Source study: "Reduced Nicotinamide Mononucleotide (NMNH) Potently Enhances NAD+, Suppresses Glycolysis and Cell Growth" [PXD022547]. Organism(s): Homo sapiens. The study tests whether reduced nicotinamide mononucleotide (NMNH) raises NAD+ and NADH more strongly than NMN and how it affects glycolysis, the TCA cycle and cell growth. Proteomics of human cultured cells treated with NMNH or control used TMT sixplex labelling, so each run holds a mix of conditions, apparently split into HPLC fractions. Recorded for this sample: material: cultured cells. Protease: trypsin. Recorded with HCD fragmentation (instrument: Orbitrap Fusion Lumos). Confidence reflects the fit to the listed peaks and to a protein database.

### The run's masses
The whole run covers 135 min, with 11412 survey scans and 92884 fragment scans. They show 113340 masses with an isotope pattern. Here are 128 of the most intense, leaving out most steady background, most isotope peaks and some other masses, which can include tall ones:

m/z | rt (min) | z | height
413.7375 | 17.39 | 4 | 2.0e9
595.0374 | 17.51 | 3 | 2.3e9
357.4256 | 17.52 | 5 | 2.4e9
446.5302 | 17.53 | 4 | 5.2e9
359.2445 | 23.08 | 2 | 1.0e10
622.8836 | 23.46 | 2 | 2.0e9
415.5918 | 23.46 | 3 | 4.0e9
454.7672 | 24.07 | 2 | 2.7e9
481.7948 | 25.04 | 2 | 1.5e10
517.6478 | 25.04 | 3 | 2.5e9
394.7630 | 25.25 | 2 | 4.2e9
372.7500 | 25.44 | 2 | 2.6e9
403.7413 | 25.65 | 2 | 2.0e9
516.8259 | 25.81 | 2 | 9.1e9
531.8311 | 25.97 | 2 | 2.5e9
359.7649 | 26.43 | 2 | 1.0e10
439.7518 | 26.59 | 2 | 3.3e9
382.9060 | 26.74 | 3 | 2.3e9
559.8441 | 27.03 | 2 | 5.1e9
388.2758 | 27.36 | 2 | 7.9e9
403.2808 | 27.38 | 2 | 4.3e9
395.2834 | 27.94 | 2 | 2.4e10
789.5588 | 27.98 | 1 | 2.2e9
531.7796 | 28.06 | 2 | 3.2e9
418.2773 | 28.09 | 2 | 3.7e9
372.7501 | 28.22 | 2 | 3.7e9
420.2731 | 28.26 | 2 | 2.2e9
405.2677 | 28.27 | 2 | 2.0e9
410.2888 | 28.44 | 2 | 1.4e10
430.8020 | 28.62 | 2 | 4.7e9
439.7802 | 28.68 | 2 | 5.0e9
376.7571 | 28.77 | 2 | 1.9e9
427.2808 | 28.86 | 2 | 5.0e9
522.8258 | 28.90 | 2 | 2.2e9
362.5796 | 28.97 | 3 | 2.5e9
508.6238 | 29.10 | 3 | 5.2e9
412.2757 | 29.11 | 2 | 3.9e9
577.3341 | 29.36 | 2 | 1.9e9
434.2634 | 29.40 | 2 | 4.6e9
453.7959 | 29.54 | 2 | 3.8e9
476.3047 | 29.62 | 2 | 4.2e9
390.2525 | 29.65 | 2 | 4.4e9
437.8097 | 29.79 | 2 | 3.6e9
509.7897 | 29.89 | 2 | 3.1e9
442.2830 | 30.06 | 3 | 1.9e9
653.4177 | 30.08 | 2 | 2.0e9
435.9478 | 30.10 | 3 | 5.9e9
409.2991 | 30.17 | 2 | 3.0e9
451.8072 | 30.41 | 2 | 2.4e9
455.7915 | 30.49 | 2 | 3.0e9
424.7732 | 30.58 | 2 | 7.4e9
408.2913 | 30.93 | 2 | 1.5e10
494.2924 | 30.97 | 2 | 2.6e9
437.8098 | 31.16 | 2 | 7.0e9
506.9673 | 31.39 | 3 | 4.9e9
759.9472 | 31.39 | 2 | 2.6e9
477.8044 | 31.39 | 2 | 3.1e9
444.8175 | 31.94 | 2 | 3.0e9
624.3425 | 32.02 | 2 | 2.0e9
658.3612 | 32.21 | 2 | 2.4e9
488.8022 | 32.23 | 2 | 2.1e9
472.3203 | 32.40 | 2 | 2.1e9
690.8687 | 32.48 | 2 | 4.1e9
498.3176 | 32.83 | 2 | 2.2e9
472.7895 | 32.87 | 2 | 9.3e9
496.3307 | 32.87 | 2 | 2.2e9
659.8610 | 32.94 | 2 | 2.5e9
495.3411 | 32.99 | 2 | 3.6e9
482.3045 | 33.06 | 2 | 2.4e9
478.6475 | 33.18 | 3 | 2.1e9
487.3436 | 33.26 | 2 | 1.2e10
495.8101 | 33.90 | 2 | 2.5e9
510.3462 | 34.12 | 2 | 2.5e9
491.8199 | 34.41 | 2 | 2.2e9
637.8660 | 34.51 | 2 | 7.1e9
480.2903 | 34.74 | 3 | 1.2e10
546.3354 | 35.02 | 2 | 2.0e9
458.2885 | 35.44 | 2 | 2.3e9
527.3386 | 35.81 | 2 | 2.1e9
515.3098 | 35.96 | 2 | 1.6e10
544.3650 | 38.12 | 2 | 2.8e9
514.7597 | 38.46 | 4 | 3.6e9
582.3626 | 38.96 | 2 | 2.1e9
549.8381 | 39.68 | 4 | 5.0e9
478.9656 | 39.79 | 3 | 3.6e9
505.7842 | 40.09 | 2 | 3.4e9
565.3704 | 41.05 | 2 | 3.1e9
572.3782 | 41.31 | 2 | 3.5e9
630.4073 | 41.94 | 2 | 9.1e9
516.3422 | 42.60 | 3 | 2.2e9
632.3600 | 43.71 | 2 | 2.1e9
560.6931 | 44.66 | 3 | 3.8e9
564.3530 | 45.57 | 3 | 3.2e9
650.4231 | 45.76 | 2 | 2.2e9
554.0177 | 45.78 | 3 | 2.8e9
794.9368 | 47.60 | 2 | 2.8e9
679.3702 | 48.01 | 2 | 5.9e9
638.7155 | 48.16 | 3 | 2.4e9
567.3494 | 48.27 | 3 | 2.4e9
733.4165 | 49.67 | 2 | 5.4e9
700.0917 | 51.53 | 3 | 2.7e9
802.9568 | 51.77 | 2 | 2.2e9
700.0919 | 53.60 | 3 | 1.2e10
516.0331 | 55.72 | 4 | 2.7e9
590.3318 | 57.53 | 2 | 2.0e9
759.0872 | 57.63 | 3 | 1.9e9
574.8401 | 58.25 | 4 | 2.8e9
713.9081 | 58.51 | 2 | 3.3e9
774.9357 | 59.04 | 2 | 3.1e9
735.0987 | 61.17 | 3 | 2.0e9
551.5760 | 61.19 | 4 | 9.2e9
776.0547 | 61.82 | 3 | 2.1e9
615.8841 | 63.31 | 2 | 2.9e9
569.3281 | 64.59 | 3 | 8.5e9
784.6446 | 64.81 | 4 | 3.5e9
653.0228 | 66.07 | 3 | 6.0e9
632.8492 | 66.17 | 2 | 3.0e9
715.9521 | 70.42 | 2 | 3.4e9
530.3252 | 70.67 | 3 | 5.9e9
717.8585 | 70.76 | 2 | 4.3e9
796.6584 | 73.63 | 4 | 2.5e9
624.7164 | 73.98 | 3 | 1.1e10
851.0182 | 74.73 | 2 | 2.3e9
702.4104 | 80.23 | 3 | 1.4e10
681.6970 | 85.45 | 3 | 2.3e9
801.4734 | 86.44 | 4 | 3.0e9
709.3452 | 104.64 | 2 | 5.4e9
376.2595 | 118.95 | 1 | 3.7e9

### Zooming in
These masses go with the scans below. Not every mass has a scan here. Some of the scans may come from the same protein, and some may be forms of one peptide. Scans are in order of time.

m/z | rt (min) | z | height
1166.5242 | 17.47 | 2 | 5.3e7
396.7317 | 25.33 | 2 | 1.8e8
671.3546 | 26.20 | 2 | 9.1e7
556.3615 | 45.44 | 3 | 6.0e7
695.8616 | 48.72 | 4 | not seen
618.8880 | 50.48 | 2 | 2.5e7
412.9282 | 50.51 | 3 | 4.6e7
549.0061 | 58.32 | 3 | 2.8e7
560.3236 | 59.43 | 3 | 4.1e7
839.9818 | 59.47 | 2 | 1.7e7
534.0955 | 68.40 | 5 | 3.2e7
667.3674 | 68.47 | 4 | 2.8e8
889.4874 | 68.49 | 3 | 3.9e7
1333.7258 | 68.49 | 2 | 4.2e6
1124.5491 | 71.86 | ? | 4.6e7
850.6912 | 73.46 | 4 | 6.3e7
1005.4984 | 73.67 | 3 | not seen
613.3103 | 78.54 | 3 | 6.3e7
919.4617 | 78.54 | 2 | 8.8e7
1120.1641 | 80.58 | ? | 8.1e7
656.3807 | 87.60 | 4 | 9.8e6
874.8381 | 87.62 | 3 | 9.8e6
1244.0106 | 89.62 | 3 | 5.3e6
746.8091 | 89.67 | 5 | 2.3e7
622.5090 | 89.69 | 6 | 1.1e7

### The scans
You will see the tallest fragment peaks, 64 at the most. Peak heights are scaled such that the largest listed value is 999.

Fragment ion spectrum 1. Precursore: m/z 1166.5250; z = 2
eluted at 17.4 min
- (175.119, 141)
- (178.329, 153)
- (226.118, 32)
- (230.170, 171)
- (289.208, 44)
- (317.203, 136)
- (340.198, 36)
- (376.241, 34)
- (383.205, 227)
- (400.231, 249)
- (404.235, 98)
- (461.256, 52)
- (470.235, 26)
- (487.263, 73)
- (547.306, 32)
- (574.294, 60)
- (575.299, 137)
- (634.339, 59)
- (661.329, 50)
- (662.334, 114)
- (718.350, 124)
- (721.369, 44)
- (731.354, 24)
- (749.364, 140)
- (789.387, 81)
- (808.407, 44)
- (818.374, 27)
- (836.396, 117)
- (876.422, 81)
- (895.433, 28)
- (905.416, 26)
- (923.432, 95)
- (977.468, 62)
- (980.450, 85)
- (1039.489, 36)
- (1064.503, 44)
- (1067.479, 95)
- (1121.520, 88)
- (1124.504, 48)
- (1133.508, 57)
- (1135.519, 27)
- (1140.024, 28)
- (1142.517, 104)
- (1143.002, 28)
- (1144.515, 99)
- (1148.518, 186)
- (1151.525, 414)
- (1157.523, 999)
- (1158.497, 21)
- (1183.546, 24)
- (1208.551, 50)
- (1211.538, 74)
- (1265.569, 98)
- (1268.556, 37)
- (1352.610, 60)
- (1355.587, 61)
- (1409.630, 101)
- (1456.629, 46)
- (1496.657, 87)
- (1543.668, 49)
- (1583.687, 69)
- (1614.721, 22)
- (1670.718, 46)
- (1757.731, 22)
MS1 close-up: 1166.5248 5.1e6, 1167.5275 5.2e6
Assignment: [+229.1629]-SSGNSSSSGSGSGSTSAGSSSPGAR (99%)
Peak labels:
mz,ion
175.119,y1
226.118,PGA internal
230.170,whole tag
289.208,a1
317.203,b1
376.241,a2
383.205,y4-NH3
400.231,y4
404.235,b2
461.256,b3
470.235,y5-NH3
487.263,y5
547.306,a4
574.294,y6
575.299,b4
634.339,a5
661.329,y7
662.334,b5
718.350,y8
721.369,a6
731.354,b6-H2O
749.364,b6
789.387,y9
808.407,a7
836.396,b7
876.422,y10
895.433,a8
905.416,b8-H2O
923.432,b8
977.468,y11
980.450,b9
1039.489,a10
1064.503,y12
1067.479,b10
1121.520,y13
1124.504,b11
1157.523,precursor-H2O^2
1183.546,a12
1208.551,y14
1211.538,b12
1265.569,y15
1268.556,b13
1352.610,y16
1355.587,b14
1409.630,y17
1456.629,b15
1496.657,y18
1543.668,b16
1583.687,y19
1614.721,b17
1670.718,y20

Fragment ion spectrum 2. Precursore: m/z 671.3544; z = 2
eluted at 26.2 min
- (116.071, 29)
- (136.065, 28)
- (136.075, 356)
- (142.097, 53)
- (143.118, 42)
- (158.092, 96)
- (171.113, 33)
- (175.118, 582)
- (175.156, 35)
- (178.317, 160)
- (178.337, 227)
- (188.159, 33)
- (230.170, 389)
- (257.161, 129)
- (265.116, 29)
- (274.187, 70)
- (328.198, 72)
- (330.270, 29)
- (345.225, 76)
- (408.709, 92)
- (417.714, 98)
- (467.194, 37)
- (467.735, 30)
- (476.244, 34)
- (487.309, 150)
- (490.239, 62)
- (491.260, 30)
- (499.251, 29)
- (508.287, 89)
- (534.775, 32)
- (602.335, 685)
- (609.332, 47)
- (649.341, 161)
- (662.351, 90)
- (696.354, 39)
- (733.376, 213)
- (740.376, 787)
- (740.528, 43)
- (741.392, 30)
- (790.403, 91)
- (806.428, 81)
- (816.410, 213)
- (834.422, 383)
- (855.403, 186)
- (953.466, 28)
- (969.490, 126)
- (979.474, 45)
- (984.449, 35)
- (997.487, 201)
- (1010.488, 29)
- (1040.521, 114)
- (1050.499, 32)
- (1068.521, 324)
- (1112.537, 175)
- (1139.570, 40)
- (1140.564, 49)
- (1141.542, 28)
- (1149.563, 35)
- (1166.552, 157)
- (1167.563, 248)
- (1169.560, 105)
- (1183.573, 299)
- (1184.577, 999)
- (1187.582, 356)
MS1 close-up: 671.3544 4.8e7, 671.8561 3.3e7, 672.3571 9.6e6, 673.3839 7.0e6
Assignment: [+229.1629]-KEDMTYAVR (80%); alternatively K[+229.1629]EDMTYAVR (20%)
Same sequence; the site is what is uncertain.
Peak labels (best match):
mz,ion
136.075,imm Y
143.118,AV-CO internal
158.092,y1-NH3
171.113,AV internal
175.118,y1
230.170,whole tag
257.161,y2-NH3
274.187,y2
328.198,y3-NH3
330.270,a1
345.225,y3
408.709,b5-H2O^2
417.714,b5^2
467.194,MTYA internal
487.309,b2
490.239,b6-H2O^2
491.260,y4-NH3
499.251,b6^2
508.287,y4
602.335,b3
609.332,y5
662.351,precursor-H2O^2
733.376,b4
740.376,y6
806.428,a5
816.410,b5-H2O
834.422,b5
855.403,y7
969.490,a6
979.474,b6-H2O
984.449,y8
997.487,b6
1040.521,a7
1068.521,b7

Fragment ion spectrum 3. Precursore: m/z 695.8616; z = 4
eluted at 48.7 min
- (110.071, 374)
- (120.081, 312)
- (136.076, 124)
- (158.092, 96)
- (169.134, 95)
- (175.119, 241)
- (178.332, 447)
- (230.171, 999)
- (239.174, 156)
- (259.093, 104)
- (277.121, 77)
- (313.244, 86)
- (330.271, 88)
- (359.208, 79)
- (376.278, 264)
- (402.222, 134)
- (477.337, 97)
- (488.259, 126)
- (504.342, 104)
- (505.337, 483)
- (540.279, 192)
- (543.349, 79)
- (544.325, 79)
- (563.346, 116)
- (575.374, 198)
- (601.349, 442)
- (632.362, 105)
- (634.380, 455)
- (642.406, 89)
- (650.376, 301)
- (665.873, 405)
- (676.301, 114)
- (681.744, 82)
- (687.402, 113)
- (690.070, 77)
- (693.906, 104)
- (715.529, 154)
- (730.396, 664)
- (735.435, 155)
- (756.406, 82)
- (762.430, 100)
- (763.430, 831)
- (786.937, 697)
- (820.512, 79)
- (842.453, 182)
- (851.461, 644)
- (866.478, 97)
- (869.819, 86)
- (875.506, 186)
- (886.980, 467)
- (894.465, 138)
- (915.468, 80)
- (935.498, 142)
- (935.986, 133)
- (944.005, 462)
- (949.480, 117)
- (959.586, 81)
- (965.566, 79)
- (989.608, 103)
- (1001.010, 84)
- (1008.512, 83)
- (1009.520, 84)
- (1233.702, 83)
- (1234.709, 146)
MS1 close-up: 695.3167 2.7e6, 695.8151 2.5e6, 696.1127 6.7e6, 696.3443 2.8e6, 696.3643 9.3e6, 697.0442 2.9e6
Assignment: K[+229.1629]FEEMNAELEENK[+229.1629]ELAQNR (99%)
Peak labels:
mz,ion
120.081,imm F
158.092,y1-NH3
175.119,y1
230.171,whole tag
259.093,EE internal
277.121,FE internal
330.271,a1
477.337,a2
488.259,y4
505.337,b2
540.279,b7^2
544.325,y7^2
601.349,y5
634.380,b3
665.873,y9^2
730.396,y6
735.435,a4
763.430,b4
786.937,y11^2
842.453,y12-H2O^2
851.461,y12^2
886.980,y13^2
894.465,b5
935.498,y14-NH3^2
944.005,y14^2
1001.010,y15-NH3^2
1008.512,b6
1009.520,y15^2

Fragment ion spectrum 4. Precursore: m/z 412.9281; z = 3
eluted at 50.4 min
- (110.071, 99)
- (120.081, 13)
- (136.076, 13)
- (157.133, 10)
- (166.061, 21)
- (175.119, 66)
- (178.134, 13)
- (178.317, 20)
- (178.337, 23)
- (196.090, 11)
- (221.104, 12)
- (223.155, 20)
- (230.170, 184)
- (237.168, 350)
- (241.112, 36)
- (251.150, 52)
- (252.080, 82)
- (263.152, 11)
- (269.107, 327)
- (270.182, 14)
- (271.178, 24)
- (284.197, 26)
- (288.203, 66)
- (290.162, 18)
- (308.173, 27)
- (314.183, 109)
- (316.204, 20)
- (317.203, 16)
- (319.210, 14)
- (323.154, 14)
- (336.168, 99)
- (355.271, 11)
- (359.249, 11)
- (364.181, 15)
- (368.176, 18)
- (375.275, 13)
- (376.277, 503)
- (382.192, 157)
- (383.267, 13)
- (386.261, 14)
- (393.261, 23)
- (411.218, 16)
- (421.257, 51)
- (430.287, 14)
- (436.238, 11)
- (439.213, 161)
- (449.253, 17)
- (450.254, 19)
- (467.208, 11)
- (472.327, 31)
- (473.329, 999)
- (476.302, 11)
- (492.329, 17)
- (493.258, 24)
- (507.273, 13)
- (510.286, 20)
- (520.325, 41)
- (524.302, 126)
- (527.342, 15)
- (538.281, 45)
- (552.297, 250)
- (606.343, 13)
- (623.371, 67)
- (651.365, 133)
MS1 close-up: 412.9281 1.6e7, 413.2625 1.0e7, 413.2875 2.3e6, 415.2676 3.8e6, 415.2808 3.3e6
Assignment: MHLGLVIPK[+229.1629] (99%)
Peak labels:
mz,ion
110.071,imm H
223.155,HL-CO internal
230.170,whole tag
237.168,y2^2
241.112,a2
251.150,HL internal
269.107,b2
270.182,GLV internal
284.197,LGL internal
308.173,HLG internal
359.249,y1-NH3
364.181,b3-H2O
376.277,y1
382.192,b3
383.267,LGLV internal
411.218,a4
421.257,HLGL internal
439.213,b4
473.329,y2
524.302,a5
552.297,b5
623.371,a6
651.365,b6

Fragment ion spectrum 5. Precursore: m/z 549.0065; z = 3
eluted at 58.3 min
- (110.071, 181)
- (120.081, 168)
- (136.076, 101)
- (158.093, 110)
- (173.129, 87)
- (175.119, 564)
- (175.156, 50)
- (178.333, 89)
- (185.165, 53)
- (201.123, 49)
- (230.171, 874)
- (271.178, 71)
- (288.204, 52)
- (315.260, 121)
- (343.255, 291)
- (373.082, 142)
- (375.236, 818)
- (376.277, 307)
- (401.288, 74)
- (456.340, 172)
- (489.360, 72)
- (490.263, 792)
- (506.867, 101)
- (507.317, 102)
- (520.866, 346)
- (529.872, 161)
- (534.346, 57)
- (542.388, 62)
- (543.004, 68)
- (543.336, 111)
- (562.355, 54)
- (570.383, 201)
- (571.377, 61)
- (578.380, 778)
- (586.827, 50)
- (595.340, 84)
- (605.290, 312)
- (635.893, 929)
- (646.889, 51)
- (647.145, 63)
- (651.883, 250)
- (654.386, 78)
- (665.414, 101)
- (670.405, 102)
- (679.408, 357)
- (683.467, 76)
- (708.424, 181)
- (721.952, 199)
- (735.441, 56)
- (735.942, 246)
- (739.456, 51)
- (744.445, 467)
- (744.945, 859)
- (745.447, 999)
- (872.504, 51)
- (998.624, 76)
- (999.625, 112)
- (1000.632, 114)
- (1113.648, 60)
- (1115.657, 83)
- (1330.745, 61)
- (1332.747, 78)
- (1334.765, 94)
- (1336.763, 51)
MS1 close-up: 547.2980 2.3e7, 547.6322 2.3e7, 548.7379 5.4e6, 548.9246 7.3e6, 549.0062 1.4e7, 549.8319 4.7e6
Assignment: [+229.1629]-LLNLK[+229.1629]N[+0.9840]DSLR (99%)
Peak labels:
mz,ion
158.093,y1-NH3
173.129,SL-CO internal
175.119,y1
201.123,SL internal
230.171,whole tag
271.178,y2-NH3
288.204,y2
315.260,a1
343.255,b1
375.236,y3
456.340,b2
490.263,y4
520.866,b5^2
542.388,a3
543.004,precursor-H2O^3
543.336,precursor-NH3^3
570.383,b3
578.380,b6^2
586.827,y8-NH3^2
595.340,y8^2
605.290,y5
635.893,b7^2
651.883,y9^2
670.405,b8-H2O^2
679.408,b8^2
683.467,b4

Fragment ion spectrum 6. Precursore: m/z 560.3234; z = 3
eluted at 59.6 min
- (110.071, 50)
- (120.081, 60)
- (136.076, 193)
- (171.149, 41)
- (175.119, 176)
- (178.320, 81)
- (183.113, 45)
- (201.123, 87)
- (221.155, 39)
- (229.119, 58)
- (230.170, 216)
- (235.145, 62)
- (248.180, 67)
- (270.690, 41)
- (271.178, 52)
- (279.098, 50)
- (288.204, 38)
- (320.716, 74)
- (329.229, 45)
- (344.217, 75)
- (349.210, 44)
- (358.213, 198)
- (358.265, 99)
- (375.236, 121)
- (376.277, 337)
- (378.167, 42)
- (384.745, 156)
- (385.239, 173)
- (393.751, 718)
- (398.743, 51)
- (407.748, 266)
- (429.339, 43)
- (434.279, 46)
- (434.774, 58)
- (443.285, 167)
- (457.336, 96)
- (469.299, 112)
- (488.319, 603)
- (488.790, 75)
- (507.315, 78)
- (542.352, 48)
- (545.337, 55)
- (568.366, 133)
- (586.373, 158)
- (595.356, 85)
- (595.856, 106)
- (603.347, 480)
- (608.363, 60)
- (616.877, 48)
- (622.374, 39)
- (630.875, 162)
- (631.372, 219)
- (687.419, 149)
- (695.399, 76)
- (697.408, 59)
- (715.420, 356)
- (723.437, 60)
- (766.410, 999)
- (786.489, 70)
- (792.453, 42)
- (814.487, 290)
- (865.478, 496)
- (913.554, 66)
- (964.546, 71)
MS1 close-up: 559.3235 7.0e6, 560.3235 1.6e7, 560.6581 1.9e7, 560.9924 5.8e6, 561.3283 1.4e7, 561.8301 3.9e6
Assignment: K[+229.1629]VEEVVYDLSIR (95%)
Peak labels:
mz,ion
136.076,imm Y
175.119,y1
183.113,LS-H2O internal
201.123,LS internal
229.119,VE internal
230.170,whole tag
271.178,y2-NH3
279.098,YD internal
288.204,y2
349.210,b4-H2O^2
358.213,b4^2
375.236,y3
378.167,VYD internal
398.743,b5-H2O^2
407.748,b5^2
429.339,a2
457.336,b2
488.319,y4
568.366,b3-H2O
586.373,b3
603.347,y5
687.419,a4
697.408,b4-H2O
715.420,b4
766.410,y6
786.489,a5
814.487,b5
865.478,y7
913.554,b6
964.546,y8

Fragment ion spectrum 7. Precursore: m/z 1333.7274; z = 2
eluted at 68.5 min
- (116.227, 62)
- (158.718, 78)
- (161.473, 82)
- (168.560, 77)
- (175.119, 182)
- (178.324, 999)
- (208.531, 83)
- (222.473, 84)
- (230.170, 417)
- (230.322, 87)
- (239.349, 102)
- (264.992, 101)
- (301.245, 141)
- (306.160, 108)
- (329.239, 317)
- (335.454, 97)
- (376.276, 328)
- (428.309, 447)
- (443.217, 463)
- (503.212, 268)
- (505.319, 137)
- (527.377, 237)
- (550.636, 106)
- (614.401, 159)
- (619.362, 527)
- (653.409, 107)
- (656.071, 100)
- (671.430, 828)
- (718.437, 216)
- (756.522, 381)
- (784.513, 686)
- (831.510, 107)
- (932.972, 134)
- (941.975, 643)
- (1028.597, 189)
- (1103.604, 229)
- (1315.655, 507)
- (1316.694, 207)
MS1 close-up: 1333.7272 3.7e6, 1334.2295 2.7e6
Assignment: [+229.1629]-VVVSGLPPSGSWQDLK[+229.1629]DHMR (99%)
Peak labels:
mz,ion
175.119,y1
230.170,whole tag
301.245,a1
306.160,y2
329.239,b1
428.309,b2
443.217,y3
527.377,b3
614.401,b4
653.409,b5-H2O
671.430,b5
756.522,a6
784.513,b6
932.972,y14-H2O^2
941.975,y14^2
1028.597,y6
1103.604,b17-H2O^2

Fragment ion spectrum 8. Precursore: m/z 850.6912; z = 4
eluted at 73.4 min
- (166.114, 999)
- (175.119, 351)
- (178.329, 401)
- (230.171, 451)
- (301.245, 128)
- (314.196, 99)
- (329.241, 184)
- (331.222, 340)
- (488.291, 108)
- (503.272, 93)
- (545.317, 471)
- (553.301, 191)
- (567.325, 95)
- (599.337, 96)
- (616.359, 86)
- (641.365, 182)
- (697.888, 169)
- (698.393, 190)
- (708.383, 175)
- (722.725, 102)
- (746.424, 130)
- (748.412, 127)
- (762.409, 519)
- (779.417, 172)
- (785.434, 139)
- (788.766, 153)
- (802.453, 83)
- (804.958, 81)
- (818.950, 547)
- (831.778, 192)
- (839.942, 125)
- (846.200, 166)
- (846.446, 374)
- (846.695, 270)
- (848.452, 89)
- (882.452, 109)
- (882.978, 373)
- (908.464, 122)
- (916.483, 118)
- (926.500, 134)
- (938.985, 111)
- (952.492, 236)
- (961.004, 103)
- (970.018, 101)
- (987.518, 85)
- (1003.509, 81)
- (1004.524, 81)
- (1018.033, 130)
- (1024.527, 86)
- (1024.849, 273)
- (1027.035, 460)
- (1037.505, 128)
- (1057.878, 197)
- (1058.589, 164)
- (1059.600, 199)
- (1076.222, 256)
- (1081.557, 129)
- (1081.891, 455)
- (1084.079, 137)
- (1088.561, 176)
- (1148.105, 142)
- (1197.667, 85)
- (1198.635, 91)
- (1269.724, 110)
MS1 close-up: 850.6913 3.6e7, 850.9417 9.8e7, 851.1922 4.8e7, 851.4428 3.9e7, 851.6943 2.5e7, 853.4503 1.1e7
Assignment: [+229.1629]-VTDYAEEK[+229.1629]EIQSSNLETAMSVIGDRR (99%)
Peak labels:
mz,ion
166.114,y2^2
175.119,y1
230.171,whole tag
301.245,a1
314.196,y2-NH3
329.241,b1
331.222,y2
503.272,y4
545.317,b3
553.301,y10^2
599.337,y5-NH3
616.359,y5
697.888,b8^2
698.393,y6-NH3
708.383,b4
762.409,b9^2
779.417,b5
785.434,y7-NH3
802.453,y7
818.950,b10^2
846.200,precursor-H2O^4
846.446,precursor-NH3^4
846.695,precursor-NH3^4 M+1
882.452,y16^2
882.978,b11^2
908.464,b6
916.483,y8-NH3
926.500,b12^2
938.985,y17^2
952.492,y23^3
961.004,b13-H2O^2
970.018,b13^2
987.518,y9-NH3
1003.509,y18^2
1004.524,y9
1018.033,b14-H2O^2
1024.527,y25^3
1027.035,b14^2
1037.505,b7
1088.561,y10-NH3
1148.105,b16^2
1198.635,b17^2

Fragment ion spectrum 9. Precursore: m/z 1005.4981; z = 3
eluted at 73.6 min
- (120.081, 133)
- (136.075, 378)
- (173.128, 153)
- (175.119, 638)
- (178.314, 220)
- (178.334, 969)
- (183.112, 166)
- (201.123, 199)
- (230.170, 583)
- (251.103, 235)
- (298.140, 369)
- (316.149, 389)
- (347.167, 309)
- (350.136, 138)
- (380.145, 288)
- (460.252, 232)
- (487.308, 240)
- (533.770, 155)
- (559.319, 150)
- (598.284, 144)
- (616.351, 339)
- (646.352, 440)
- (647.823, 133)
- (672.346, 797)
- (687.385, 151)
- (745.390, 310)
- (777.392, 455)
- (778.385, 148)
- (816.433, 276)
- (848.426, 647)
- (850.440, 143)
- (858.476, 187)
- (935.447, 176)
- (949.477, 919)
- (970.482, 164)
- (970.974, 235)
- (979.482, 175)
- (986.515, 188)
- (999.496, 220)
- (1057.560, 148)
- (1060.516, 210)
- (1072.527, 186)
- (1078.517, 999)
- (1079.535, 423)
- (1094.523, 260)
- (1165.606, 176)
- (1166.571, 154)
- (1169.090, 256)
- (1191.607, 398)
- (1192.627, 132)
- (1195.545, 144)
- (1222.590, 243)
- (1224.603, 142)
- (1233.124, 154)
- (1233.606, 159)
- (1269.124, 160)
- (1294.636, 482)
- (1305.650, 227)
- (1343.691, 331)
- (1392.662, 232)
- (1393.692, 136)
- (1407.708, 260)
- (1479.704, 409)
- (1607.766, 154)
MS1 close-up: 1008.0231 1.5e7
Assignment: VTDYAEEK[+229.1629]EIQSSNLETAMSVIGDR (99%)
Peak labels:
mz,ion
136.075,imm Y
173.128,a2
175.119,y1
183.112,b2-H2O
201.123,b2
230.170,whole tag
298.140,b3-H2O
316.149,b3
347.167,y3
350.136,DYA internal
380.145,TDY internal
460.252,y4
487.308,EK[+229.1629] internal
559.319,y5
616.351,EEK[+229.1629] internal
646.352,y6
647.823,b9^2
687.385,AEEK[+229.1629] internal
745.390,EEK[+229.1629]E internal
777.392,y7
848.426,y8
949.477,y9
999.496,precursor-H2O^3
1060.516,y10-H2O
1078.517,y10
1165.606,b8
1191.607,y11
1224.603,y20-NH3^2
1233.124,y20^2
1269.124,b21-H2O^2
1294.636,b9
1305.650,y12
1392.662,y13
1407.708,b10
1479.704,y14
1607.766,y15

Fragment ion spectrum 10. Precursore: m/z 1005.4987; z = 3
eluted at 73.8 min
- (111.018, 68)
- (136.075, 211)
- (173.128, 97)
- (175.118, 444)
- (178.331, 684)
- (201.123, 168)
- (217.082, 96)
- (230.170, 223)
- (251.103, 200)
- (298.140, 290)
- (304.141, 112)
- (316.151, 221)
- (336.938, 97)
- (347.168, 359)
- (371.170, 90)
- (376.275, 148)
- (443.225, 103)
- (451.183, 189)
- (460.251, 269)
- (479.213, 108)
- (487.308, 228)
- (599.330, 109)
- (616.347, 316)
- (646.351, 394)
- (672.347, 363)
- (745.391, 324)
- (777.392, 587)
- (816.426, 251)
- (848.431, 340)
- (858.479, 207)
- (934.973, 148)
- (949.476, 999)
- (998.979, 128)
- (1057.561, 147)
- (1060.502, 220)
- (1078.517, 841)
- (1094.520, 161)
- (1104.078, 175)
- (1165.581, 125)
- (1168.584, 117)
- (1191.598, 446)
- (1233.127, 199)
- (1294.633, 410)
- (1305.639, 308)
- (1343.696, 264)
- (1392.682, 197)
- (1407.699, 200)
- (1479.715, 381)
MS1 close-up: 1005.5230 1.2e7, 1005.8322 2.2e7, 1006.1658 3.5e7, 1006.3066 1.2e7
The same precursor as scan 9 and at about the same time. The peaks in common include scan 9's y8, y9, y10, y11, y12, y13, y14 and y20^2.
Assignment: VTDYAEEK[+229.1629]EIQSSNLETAMSVIGDR (99%)
Peak labels:
mz,ion
136.075,imm Y
173.128,a2
175.118,y1
201.123,b2
217.082,TD internal
230.170,whole tag
298.140,b3-H2O
316.151,b3
347.168,y3
443.225,y4-NH3
451.183,TDYA internal
460.251,y4
479.213,b4
487.308,EK[+229.1629] internal
616.347,EEK[+229.1629] internal
646.351,y6
745.391,EEK[+229.1629]E internal
777.392,y7
848.431,y8
949.476,y9
1060.502,y10-H2O
1078.517,y10
1104.078,y18^2
1165.581,b8
1168.584,y19^2
1191.598,y11
1233.127,y20^2
1294.633,b9
1305.639,y12
1392.682,y13
1407.699,b10
1479.715,y14

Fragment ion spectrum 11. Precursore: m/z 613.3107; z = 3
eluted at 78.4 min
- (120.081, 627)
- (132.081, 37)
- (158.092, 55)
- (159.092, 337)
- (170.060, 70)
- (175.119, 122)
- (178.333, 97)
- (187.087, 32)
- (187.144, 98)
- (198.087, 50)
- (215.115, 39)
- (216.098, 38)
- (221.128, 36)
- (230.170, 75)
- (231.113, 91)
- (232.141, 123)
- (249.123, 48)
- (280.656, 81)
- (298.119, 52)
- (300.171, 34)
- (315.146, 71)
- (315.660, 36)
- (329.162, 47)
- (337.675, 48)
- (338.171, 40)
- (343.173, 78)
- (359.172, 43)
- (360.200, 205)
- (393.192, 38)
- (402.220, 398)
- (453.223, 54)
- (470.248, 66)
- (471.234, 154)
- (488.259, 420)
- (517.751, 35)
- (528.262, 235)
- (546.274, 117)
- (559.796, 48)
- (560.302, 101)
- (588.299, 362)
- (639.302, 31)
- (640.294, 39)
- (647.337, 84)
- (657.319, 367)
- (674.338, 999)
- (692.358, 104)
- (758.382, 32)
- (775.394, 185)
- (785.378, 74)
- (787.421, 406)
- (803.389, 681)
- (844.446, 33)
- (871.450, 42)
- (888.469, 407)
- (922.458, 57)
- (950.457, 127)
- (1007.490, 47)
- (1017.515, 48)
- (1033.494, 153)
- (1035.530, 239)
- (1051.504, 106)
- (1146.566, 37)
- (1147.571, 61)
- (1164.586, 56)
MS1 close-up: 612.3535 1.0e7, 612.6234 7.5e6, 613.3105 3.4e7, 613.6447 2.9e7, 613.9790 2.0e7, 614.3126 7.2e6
Assignment: [+229.1629]-GDWSQFTLWQQGR (99%)
Peak labels:
mz,ion
120.081,imm F
158.092,y1-NH3
159.092,imm W
175.119,y1
198.087,SQ-H2O internal
215.115,y2-NH3
216.098,SQ internal
221.128,FT-CO internal
230.170,whole tag
231.113,FT-H2O internal
232.141,y2
249.123,FT internal
300.171,LW internal
315.146,WQ internal
329.162,y5-NH3^2
337.675,y5^2
343.173,y3-NH3
360.200,y3
402.220,b2
470.248,y4-H2O
471.234,y4-NH3
488.259,y4
560.302,a3
588.299,b3
657.319,b4-H2O
674.338,y5
775.394,a5
785.378,b5-H2O
787.421,y6
803.389,b5
871.450,y7-NH3
888.469,y7
922.458,a6
950.457,b6
1033.494,b7-H2O
1035.530,y8
1051.504,b7
1147.571,b8-NH3
1164.586,b8

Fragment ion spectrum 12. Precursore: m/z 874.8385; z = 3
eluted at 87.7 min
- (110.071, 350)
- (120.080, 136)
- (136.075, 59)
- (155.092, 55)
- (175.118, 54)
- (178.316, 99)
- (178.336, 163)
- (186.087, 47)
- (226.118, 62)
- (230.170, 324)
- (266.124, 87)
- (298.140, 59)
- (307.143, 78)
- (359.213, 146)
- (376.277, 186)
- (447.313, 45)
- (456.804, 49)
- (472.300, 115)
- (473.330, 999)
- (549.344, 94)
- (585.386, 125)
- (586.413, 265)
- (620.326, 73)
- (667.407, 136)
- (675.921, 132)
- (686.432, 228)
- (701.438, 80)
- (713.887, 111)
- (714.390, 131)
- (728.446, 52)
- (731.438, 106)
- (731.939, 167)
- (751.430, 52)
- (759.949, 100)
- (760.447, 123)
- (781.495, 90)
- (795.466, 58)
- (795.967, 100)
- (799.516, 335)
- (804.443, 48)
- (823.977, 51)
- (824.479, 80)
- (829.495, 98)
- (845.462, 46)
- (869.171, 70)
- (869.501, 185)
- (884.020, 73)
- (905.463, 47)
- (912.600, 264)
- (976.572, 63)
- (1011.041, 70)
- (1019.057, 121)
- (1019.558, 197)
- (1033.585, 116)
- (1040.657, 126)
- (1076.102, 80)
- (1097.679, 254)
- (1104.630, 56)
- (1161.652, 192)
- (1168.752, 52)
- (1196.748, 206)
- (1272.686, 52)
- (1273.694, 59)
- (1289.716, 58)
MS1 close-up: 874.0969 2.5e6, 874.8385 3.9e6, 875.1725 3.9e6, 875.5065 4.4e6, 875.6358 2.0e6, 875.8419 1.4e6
Assignment: [+229.1629]-EILTLLQGVHQGAGFQDIPK[+229.1629] (99%)
Peak labels:
mz,ion
110.071,imm H
120.080,imm F
186.087,QG internal
230.170,whole tag
266.124,HQ internal
359.213,b1
376.277,y1
472.300,b2
473.330,y2
585.386,b3
586.413,y3
667.407,b10^2
686.432,b4
701.438,y4
713.887,y11^2
714.390,y11^2 M+1
731.438,b11^2
731.939,b11^2 M+1
751.430,b12-NH3^2
759.949,b12^2
760.447,b12^2 M+1
781.495,b5-H2O
795.466,b13^2
795.967,b13^2 M+1
799.516,b5
823.977,b14^2
824.479,b14^2 M+1
829.495,y5
869.171,precursor-NH3^3
869.501,precursor-NH3^3 M+1
912.600,b6
976.572,y6
1019.057,b17^2
1019.558,y17^2
1033.585,y7
1040.657,b7
1076.102,y18^2
1097.679,b8
1104.630,y8
1161.652,y9
1168.752,a9
1196.748,b9
1272.686,y10-NH3
1273.694,y10-NH3 M+1
1289.716,y10

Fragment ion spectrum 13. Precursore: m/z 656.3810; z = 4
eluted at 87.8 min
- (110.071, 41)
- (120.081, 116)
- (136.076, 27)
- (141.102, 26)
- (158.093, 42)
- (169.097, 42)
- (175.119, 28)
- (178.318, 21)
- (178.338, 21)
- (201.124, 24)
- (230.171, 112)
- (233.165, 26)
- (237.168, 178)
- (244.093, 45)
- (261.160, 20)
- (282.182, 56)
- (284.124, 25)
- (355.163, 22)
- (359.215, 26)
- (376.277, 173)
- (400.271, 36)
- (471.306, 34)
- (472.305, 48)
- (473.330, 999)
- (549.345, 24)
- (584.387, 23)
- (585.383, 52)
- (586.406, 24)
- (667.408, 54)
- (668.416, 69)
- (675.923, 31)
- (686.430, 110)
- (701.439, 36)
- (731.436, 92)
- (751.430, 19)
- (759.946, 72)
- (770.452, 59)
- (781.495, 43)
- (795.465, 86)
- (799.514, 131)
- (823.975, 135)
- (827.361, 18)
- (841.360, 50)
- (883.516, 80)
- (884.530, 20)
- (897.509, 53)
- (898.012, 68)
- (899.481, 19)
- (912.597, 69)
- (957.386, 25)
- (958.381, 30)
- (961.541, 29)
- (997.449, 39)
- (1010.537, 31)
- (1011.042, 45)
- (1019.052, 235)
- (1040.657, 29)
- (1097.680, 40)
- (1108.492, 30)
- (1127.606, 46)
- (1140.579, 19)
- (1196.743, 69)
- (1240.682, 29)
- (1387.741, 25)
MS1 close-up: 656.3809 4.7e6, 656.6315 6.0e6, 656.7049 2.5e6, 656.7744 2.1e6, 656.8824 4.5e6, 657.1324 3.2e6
The same neutral mass as scan 12, at another charge and at about the same time. The peaks in common include that scan's b11^2, b12^2, b13^2, b14^2, b17^2, y1, y2 and y4.
Assignment: [+229.1629]-EILTLLQGVHQGAGFQDIPK[+229.1629] (99%)
Peak labels:
mz,ion
110.071,imm H
120.081,imm F
230.171,whole tag
237.168,y2^2
244.093,QD internal
359.215,b1
376.277,y1
473.330,y2
585.383,b3
667.408,b10^2
668.416,b4-H2O
686.430,b4
701.439,y4
731.436,b11^2
751.430,b12-NH3^2
759.946,b12^2
795.465,b13^2
799.514,b5
823.975,b14^2
897.509,b15^2
898.012,b15^2 M+1
912.597,b6
961.541,b16^2
1010.537,b17-NH3^2
1011.042,b17-NH3^2 M+1
1019.052,b17^2
1040.657,b7
1097.680,b8
1196.743,b9

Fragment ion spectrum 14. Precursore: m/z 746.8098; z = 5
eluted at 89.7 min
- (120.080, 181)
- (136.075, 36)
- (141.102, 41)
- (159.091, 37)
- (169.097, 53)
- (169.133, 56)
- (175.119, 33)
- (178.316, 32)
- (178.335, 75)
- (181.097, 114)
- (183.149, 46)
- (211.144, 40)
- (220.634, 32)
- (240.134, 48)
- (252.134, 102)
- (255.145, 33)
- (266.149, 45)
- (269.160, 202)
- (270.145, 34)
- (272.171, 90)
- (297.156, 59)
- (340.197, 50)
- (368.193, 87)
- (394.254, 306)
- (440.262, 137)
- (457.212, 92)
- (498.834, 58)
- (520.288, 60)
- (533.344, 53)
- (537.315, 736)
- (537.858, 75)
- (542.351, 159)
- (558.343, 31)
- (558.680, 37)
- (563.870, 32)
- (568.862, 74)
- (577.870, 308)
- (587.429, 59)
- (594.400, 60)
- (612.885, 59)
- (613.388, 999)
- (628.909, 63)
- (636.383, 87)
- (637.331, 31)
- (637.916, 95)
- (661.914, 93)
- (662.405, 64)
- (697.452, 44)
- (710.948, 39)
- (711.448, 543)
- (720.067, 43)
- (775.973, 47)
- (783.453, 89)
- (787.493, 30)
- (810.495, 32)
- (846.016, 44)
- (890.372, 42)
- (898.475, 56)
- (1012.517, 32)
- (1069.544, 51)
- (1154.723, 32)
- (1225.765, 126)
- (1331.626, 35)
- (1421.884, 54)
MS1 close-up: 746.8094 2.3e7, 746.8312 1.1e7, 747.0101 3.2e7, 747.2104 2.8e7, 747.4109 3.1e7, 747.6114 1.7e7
Assignment: [+229.1629]-K[+229.1629]PAAGLSAAPVPTAPAAGAPLMDFGNDFVPPAPR (99%)
Peak labels:
mz,ion
120.080,imm F
141.102,PA-CO internal
169.097,PA internal
175.119,y1
183.149,PL-CO internal
211.144,PL internal
220.634,y4^2
240.134,PAA internal
252.134,PTA-H2O internal
255.145,y2-NH3
266.149,PPA internal
269.160,y5^2
270.145,PTA internal
272.171,y2
297.156,PAAG internal
368.193,PAAGA internal
440.262,y4
457.212,PLMD internal
498.834,b6^2
520.288,y5-NH3
533.344,b7-H2O^2
537.315,y5
542.351,b7^2
568.862,b8-H2O^2
577.870,b8^2
587.429,b1
613.388,b9^2
636.383,y6
661.914,b10^2
711.448,b11^2
783.453,y7
810.495,b13^2
846.016,b14^2
898.475,y8
1012.517,y9
1069.544,y10
1154.723,b8
1225.765,b9
1331.626,y12
1421.884,b11

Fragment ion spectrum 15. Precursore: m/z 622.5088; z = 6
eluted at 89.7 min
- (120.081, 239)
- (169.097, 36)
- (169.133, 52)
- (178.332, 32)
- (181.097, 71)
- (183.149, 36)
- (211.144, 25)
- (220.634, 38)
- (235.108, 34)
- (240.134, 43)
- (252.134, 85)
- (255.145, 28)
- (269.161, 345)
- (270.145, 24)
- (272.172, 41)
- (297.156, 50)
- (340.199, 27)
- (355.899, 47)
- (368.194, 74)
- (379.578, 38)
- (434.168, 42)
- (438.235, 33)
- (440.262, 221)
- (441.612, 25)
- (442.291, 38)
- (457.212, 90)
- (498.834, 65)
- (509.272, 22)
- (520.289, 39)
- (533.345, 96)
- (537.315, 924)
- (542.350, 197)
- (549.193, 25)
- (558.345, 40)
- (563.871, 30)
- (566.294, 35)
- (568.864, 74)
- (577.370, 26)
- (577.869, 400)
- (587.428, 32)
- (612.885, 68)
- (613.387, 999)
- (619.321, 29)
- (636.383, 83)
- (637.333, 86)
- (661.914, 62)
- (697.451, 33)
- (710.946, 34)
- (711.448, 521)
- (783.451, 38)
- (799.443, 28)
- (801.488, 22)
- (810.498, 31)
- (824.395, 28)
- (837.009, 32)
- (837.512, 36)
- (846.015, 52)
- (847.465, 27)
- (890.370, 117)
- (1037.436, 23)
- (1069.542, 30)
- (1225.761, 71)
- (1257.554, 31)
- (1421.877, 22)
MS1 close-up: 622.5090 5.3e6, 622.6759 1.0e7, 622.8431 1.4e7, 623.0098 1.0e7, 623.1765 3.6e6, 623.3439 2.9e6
The same neutral mass as scan 14, at another charge and at about the same time. Shared peaks include that scan's y2, y4, y4^2, y5, y5^2, y6, y7 and y10.
Assignment: [+229.1629]-K[+229.1629]PAAGLSAAPVPTAPAAGAPLMDFGNDFVPPAPR (90%)
Peak labels:
mz,ion
120.081,imm F
169.097,PA internal
183.149,PL-CO internal
211.144,PL internal
220.634,y4^2
240.134,PAA internal
252.134,PTA-H2O internal
255.145,y2-NH3
269.161,y5^2
270.145,PTA internal
272.172,y2
297.156,PAAG internal
368.194,PAAGA internal
434.168,DFGN internal
438.235,PTAPA internal
440.262,y4
442.291,b5^2
457.212,PLMD internal
498.834,b6^2
509.272,PTAPAA internal
520.289,y5-NH3
533.345,b7-H2O^2
537.315,y5
542.350,b7^2
568.864,b8-H2O^2
577.869,b8^2
587.428,b1
613.387,b9^2
636.383,y6
661.914,b10^2
711.448,b11^2
783.451,y7
801.488,b13-H2O^2
810.498,b13^2
837.009,b14-H2O^2
837.512,b14-H2O^2 M+1
846.015,b14^2
1069.542,y10
1225.761,b9
1421.877,b11

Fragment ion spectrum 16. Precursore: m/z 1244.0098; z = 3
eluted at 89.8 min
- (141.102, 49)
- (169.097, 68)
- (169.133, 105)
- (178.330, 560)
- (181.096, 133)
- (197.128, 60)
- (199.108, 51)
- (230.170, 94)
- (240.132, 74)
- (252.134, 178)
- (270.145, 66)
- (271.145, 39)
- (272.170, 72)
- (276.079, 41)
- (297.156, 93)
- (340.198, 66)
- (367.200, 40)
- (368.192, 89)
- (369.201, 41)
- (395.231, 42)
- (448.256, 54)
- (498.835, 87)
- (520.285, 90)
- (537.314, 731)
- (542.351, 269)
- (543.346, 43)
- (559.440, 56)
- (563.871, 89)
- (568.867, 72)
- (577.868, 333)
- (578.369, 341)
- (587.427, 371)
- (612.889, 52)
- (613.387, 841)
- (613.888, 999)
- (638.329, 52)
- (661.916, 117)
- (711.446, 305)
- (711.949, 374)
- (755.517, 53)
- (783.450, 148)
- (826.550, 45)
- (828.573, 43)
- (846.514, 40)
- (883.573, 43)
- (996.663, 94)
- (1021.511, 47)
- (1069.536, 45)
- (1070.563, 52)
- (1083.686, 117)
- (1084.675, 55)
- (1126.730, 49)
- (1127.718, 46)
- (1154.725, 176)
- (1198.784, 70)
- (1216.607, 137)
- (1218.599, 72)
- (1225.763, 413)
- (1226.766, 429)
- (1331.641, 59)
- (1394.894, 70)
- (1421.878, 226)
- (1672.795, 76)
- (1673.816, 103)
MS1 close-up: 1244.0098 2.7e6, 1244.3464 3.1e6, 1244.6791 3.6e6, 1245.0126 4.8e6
Same neutral mass as scan 15, at another charge and at about the same time. Recurring here: scan 15's b9^2, b10^2, b11, b11^2, y2, y5, y7 and y10.
Assignment: [+229.1629]-K[+229.1629]PAAGLSAAPVPTAPAAGAPLMDFGNDFVPPAPR (99%)
Peak labels:
mz,ion
141.102,PA-CO internal
169.097,PA internal
169.133,PV-CO internal
181.096,PT-H2O internal
197.128,PV internal
199.108,PT internal
230.170,whole tag
240.132,PAA internal
252.134,PTA-H2O internal
270.145,PTA internal
272.170,y2
297.156,PAAG internal
367.200,PTAP internal
368.192,PAAGA internal
395.231,PVPT internal
498.835,b6^2
520.285,y5-NH3
537.314,y5
542.351,b7^2
559.440,a1
568.867,b8-H2O^2
577.868,b8^2
578.369,b8^2 M+1
587.427,b1
613.387,b9^2
613.888,b9^2 M+1
661.916,b10^2
711.446,b11^2
711.949,b11^2 M+1
755.517,b3
783.450,y7
826.550,b4
883.573,b5
996.663,b6
1069.536,y10
1083.686,b7
1126.730,a8
1154.725,b8
1216.607,y11
1225.763,b9
1226.766,b9 M+1
1331.641,y12
1421.878,b11
1672.795,y15

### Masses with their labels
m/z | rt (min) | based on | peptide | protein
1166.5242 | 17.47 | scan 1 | [+229.1629]-SSGNSSSSGSGSGSTSAGSSSPGAR | ASPH
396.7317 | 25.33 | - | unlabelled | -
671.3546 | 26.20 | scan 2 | [+229.1629]-KEDMTYAVR (site uncertain) | SRSF1
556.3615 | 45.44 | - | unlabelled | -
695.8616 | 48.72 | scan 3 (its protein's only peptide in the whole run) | K[+229.1629]FEEMNAELEENK[+229.1629]ELAQNR | RNF20 (rests on one peptide)
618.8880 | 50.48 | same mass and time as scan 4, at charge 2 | MHLGLVIPK[+229.1629] | ASPH
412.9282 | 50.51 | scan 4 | MHLGLVIPK[+229.1629] | ASPH
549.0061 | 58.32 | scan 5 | [+229.1629]-LLNLK[+229.1629]N[+0.9840]DSLR | TSN
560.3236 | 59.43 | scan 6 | K[+229.1629]VEEVVYDLSIR | TSN
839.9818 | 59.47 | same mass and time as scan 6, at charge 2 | K[+229.1629]VEEVVYDLSIR | TSN
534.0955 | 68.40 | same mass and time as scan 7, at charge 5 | [+229.1629]-VVVSGLPPSGSWQDLK[+229.1629]DHMR | SRSF1
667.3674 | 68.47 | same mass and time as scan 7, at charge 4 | [+229.1629]-VVVSGLPPSGSWQDLK[+229.1629]DHMR | SRSF1
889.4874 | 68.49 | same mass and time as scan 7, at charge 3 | [+229.1629]-VVVSGLPPSGSWQDLK[+229.1629]DHMR | SRSF1
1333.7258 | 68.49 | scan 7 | [+229.1629]-VVVSGLPPSGSWQDLK[+229.1629]DHMR | SRSF1
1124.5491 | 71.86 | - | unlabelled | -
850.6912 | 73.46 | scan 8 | [+229.1629]-VTDYAEEK[+229.1629]EIQSSNLETAMSVIGDRR | HYPK
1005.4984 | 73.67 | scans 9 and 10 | VTDYAEEK[+229.1629]EIQSSNLETAMSVIGDR | HYPK
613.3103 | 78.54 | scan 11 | [+229.1629]-GDWSQFTLWQQGR | ASPH
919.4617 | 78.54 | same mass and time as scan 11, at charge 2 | [+229.1629]-GDWSQFTLWQQGR | ASPH
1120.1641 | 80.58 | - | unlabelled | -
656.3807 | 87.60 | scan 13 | [+229.1629]-EILTLLQGVHQGAGFQDIPK[+229.1629] | TSN
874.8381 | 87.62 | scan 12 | [+229.1629]-EILTLLQGVHQGAGFQDIPK[+229.1629] | TSN
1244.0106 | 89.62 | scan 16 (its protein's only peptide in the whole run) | [+229.1629]-K[+229.1629]PAAGLSAAPVPTAPAAGAPLMDFGNDFVPPAPR | RTN4 (rests on one peptide)
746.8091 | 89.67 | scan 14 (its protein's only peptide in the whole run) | [+229.1629]-K[+229.1629]PAAGLSAAPVPTAPAAGAPLMDFGNDFVPPAPR | RTN4 (rests on one peptide)
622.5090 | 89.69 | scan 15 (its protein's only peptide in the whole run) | [+229.1629]-K[+229.1629]PAAGLSAAPVPTAPAAGAPLMDFGNDFVPPAPR | RTN4 (rests on one peptide)

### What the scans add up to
- Scans 1, 4 and 11: 3 peptides of Aspartyl/asparaginyl beta-hydroxylase (ASPH, Q12797). These scans cover residues 9-33, 623-635 and 689-697 of its 758 residues.
- Scans 2 and 7: 2 peptides of Serine/arginine-rich splicing factor 1 (SRSF1, Q07955). These scans cover residues 123-142 and 165-173 of its 248 residues.
- Scans 5, 6, 12 and 13: 3 peptides of Translin (TSN, Q15631). These scans cover residues 37-56, 183-192 and 204-215 of its 228 residues.
- Scans 8, 9 and 10: 2 peptides of Huntingtin-interacting protein K (HYPK, Q9NX55). These scans cover residues 38-63 of its 121 residues.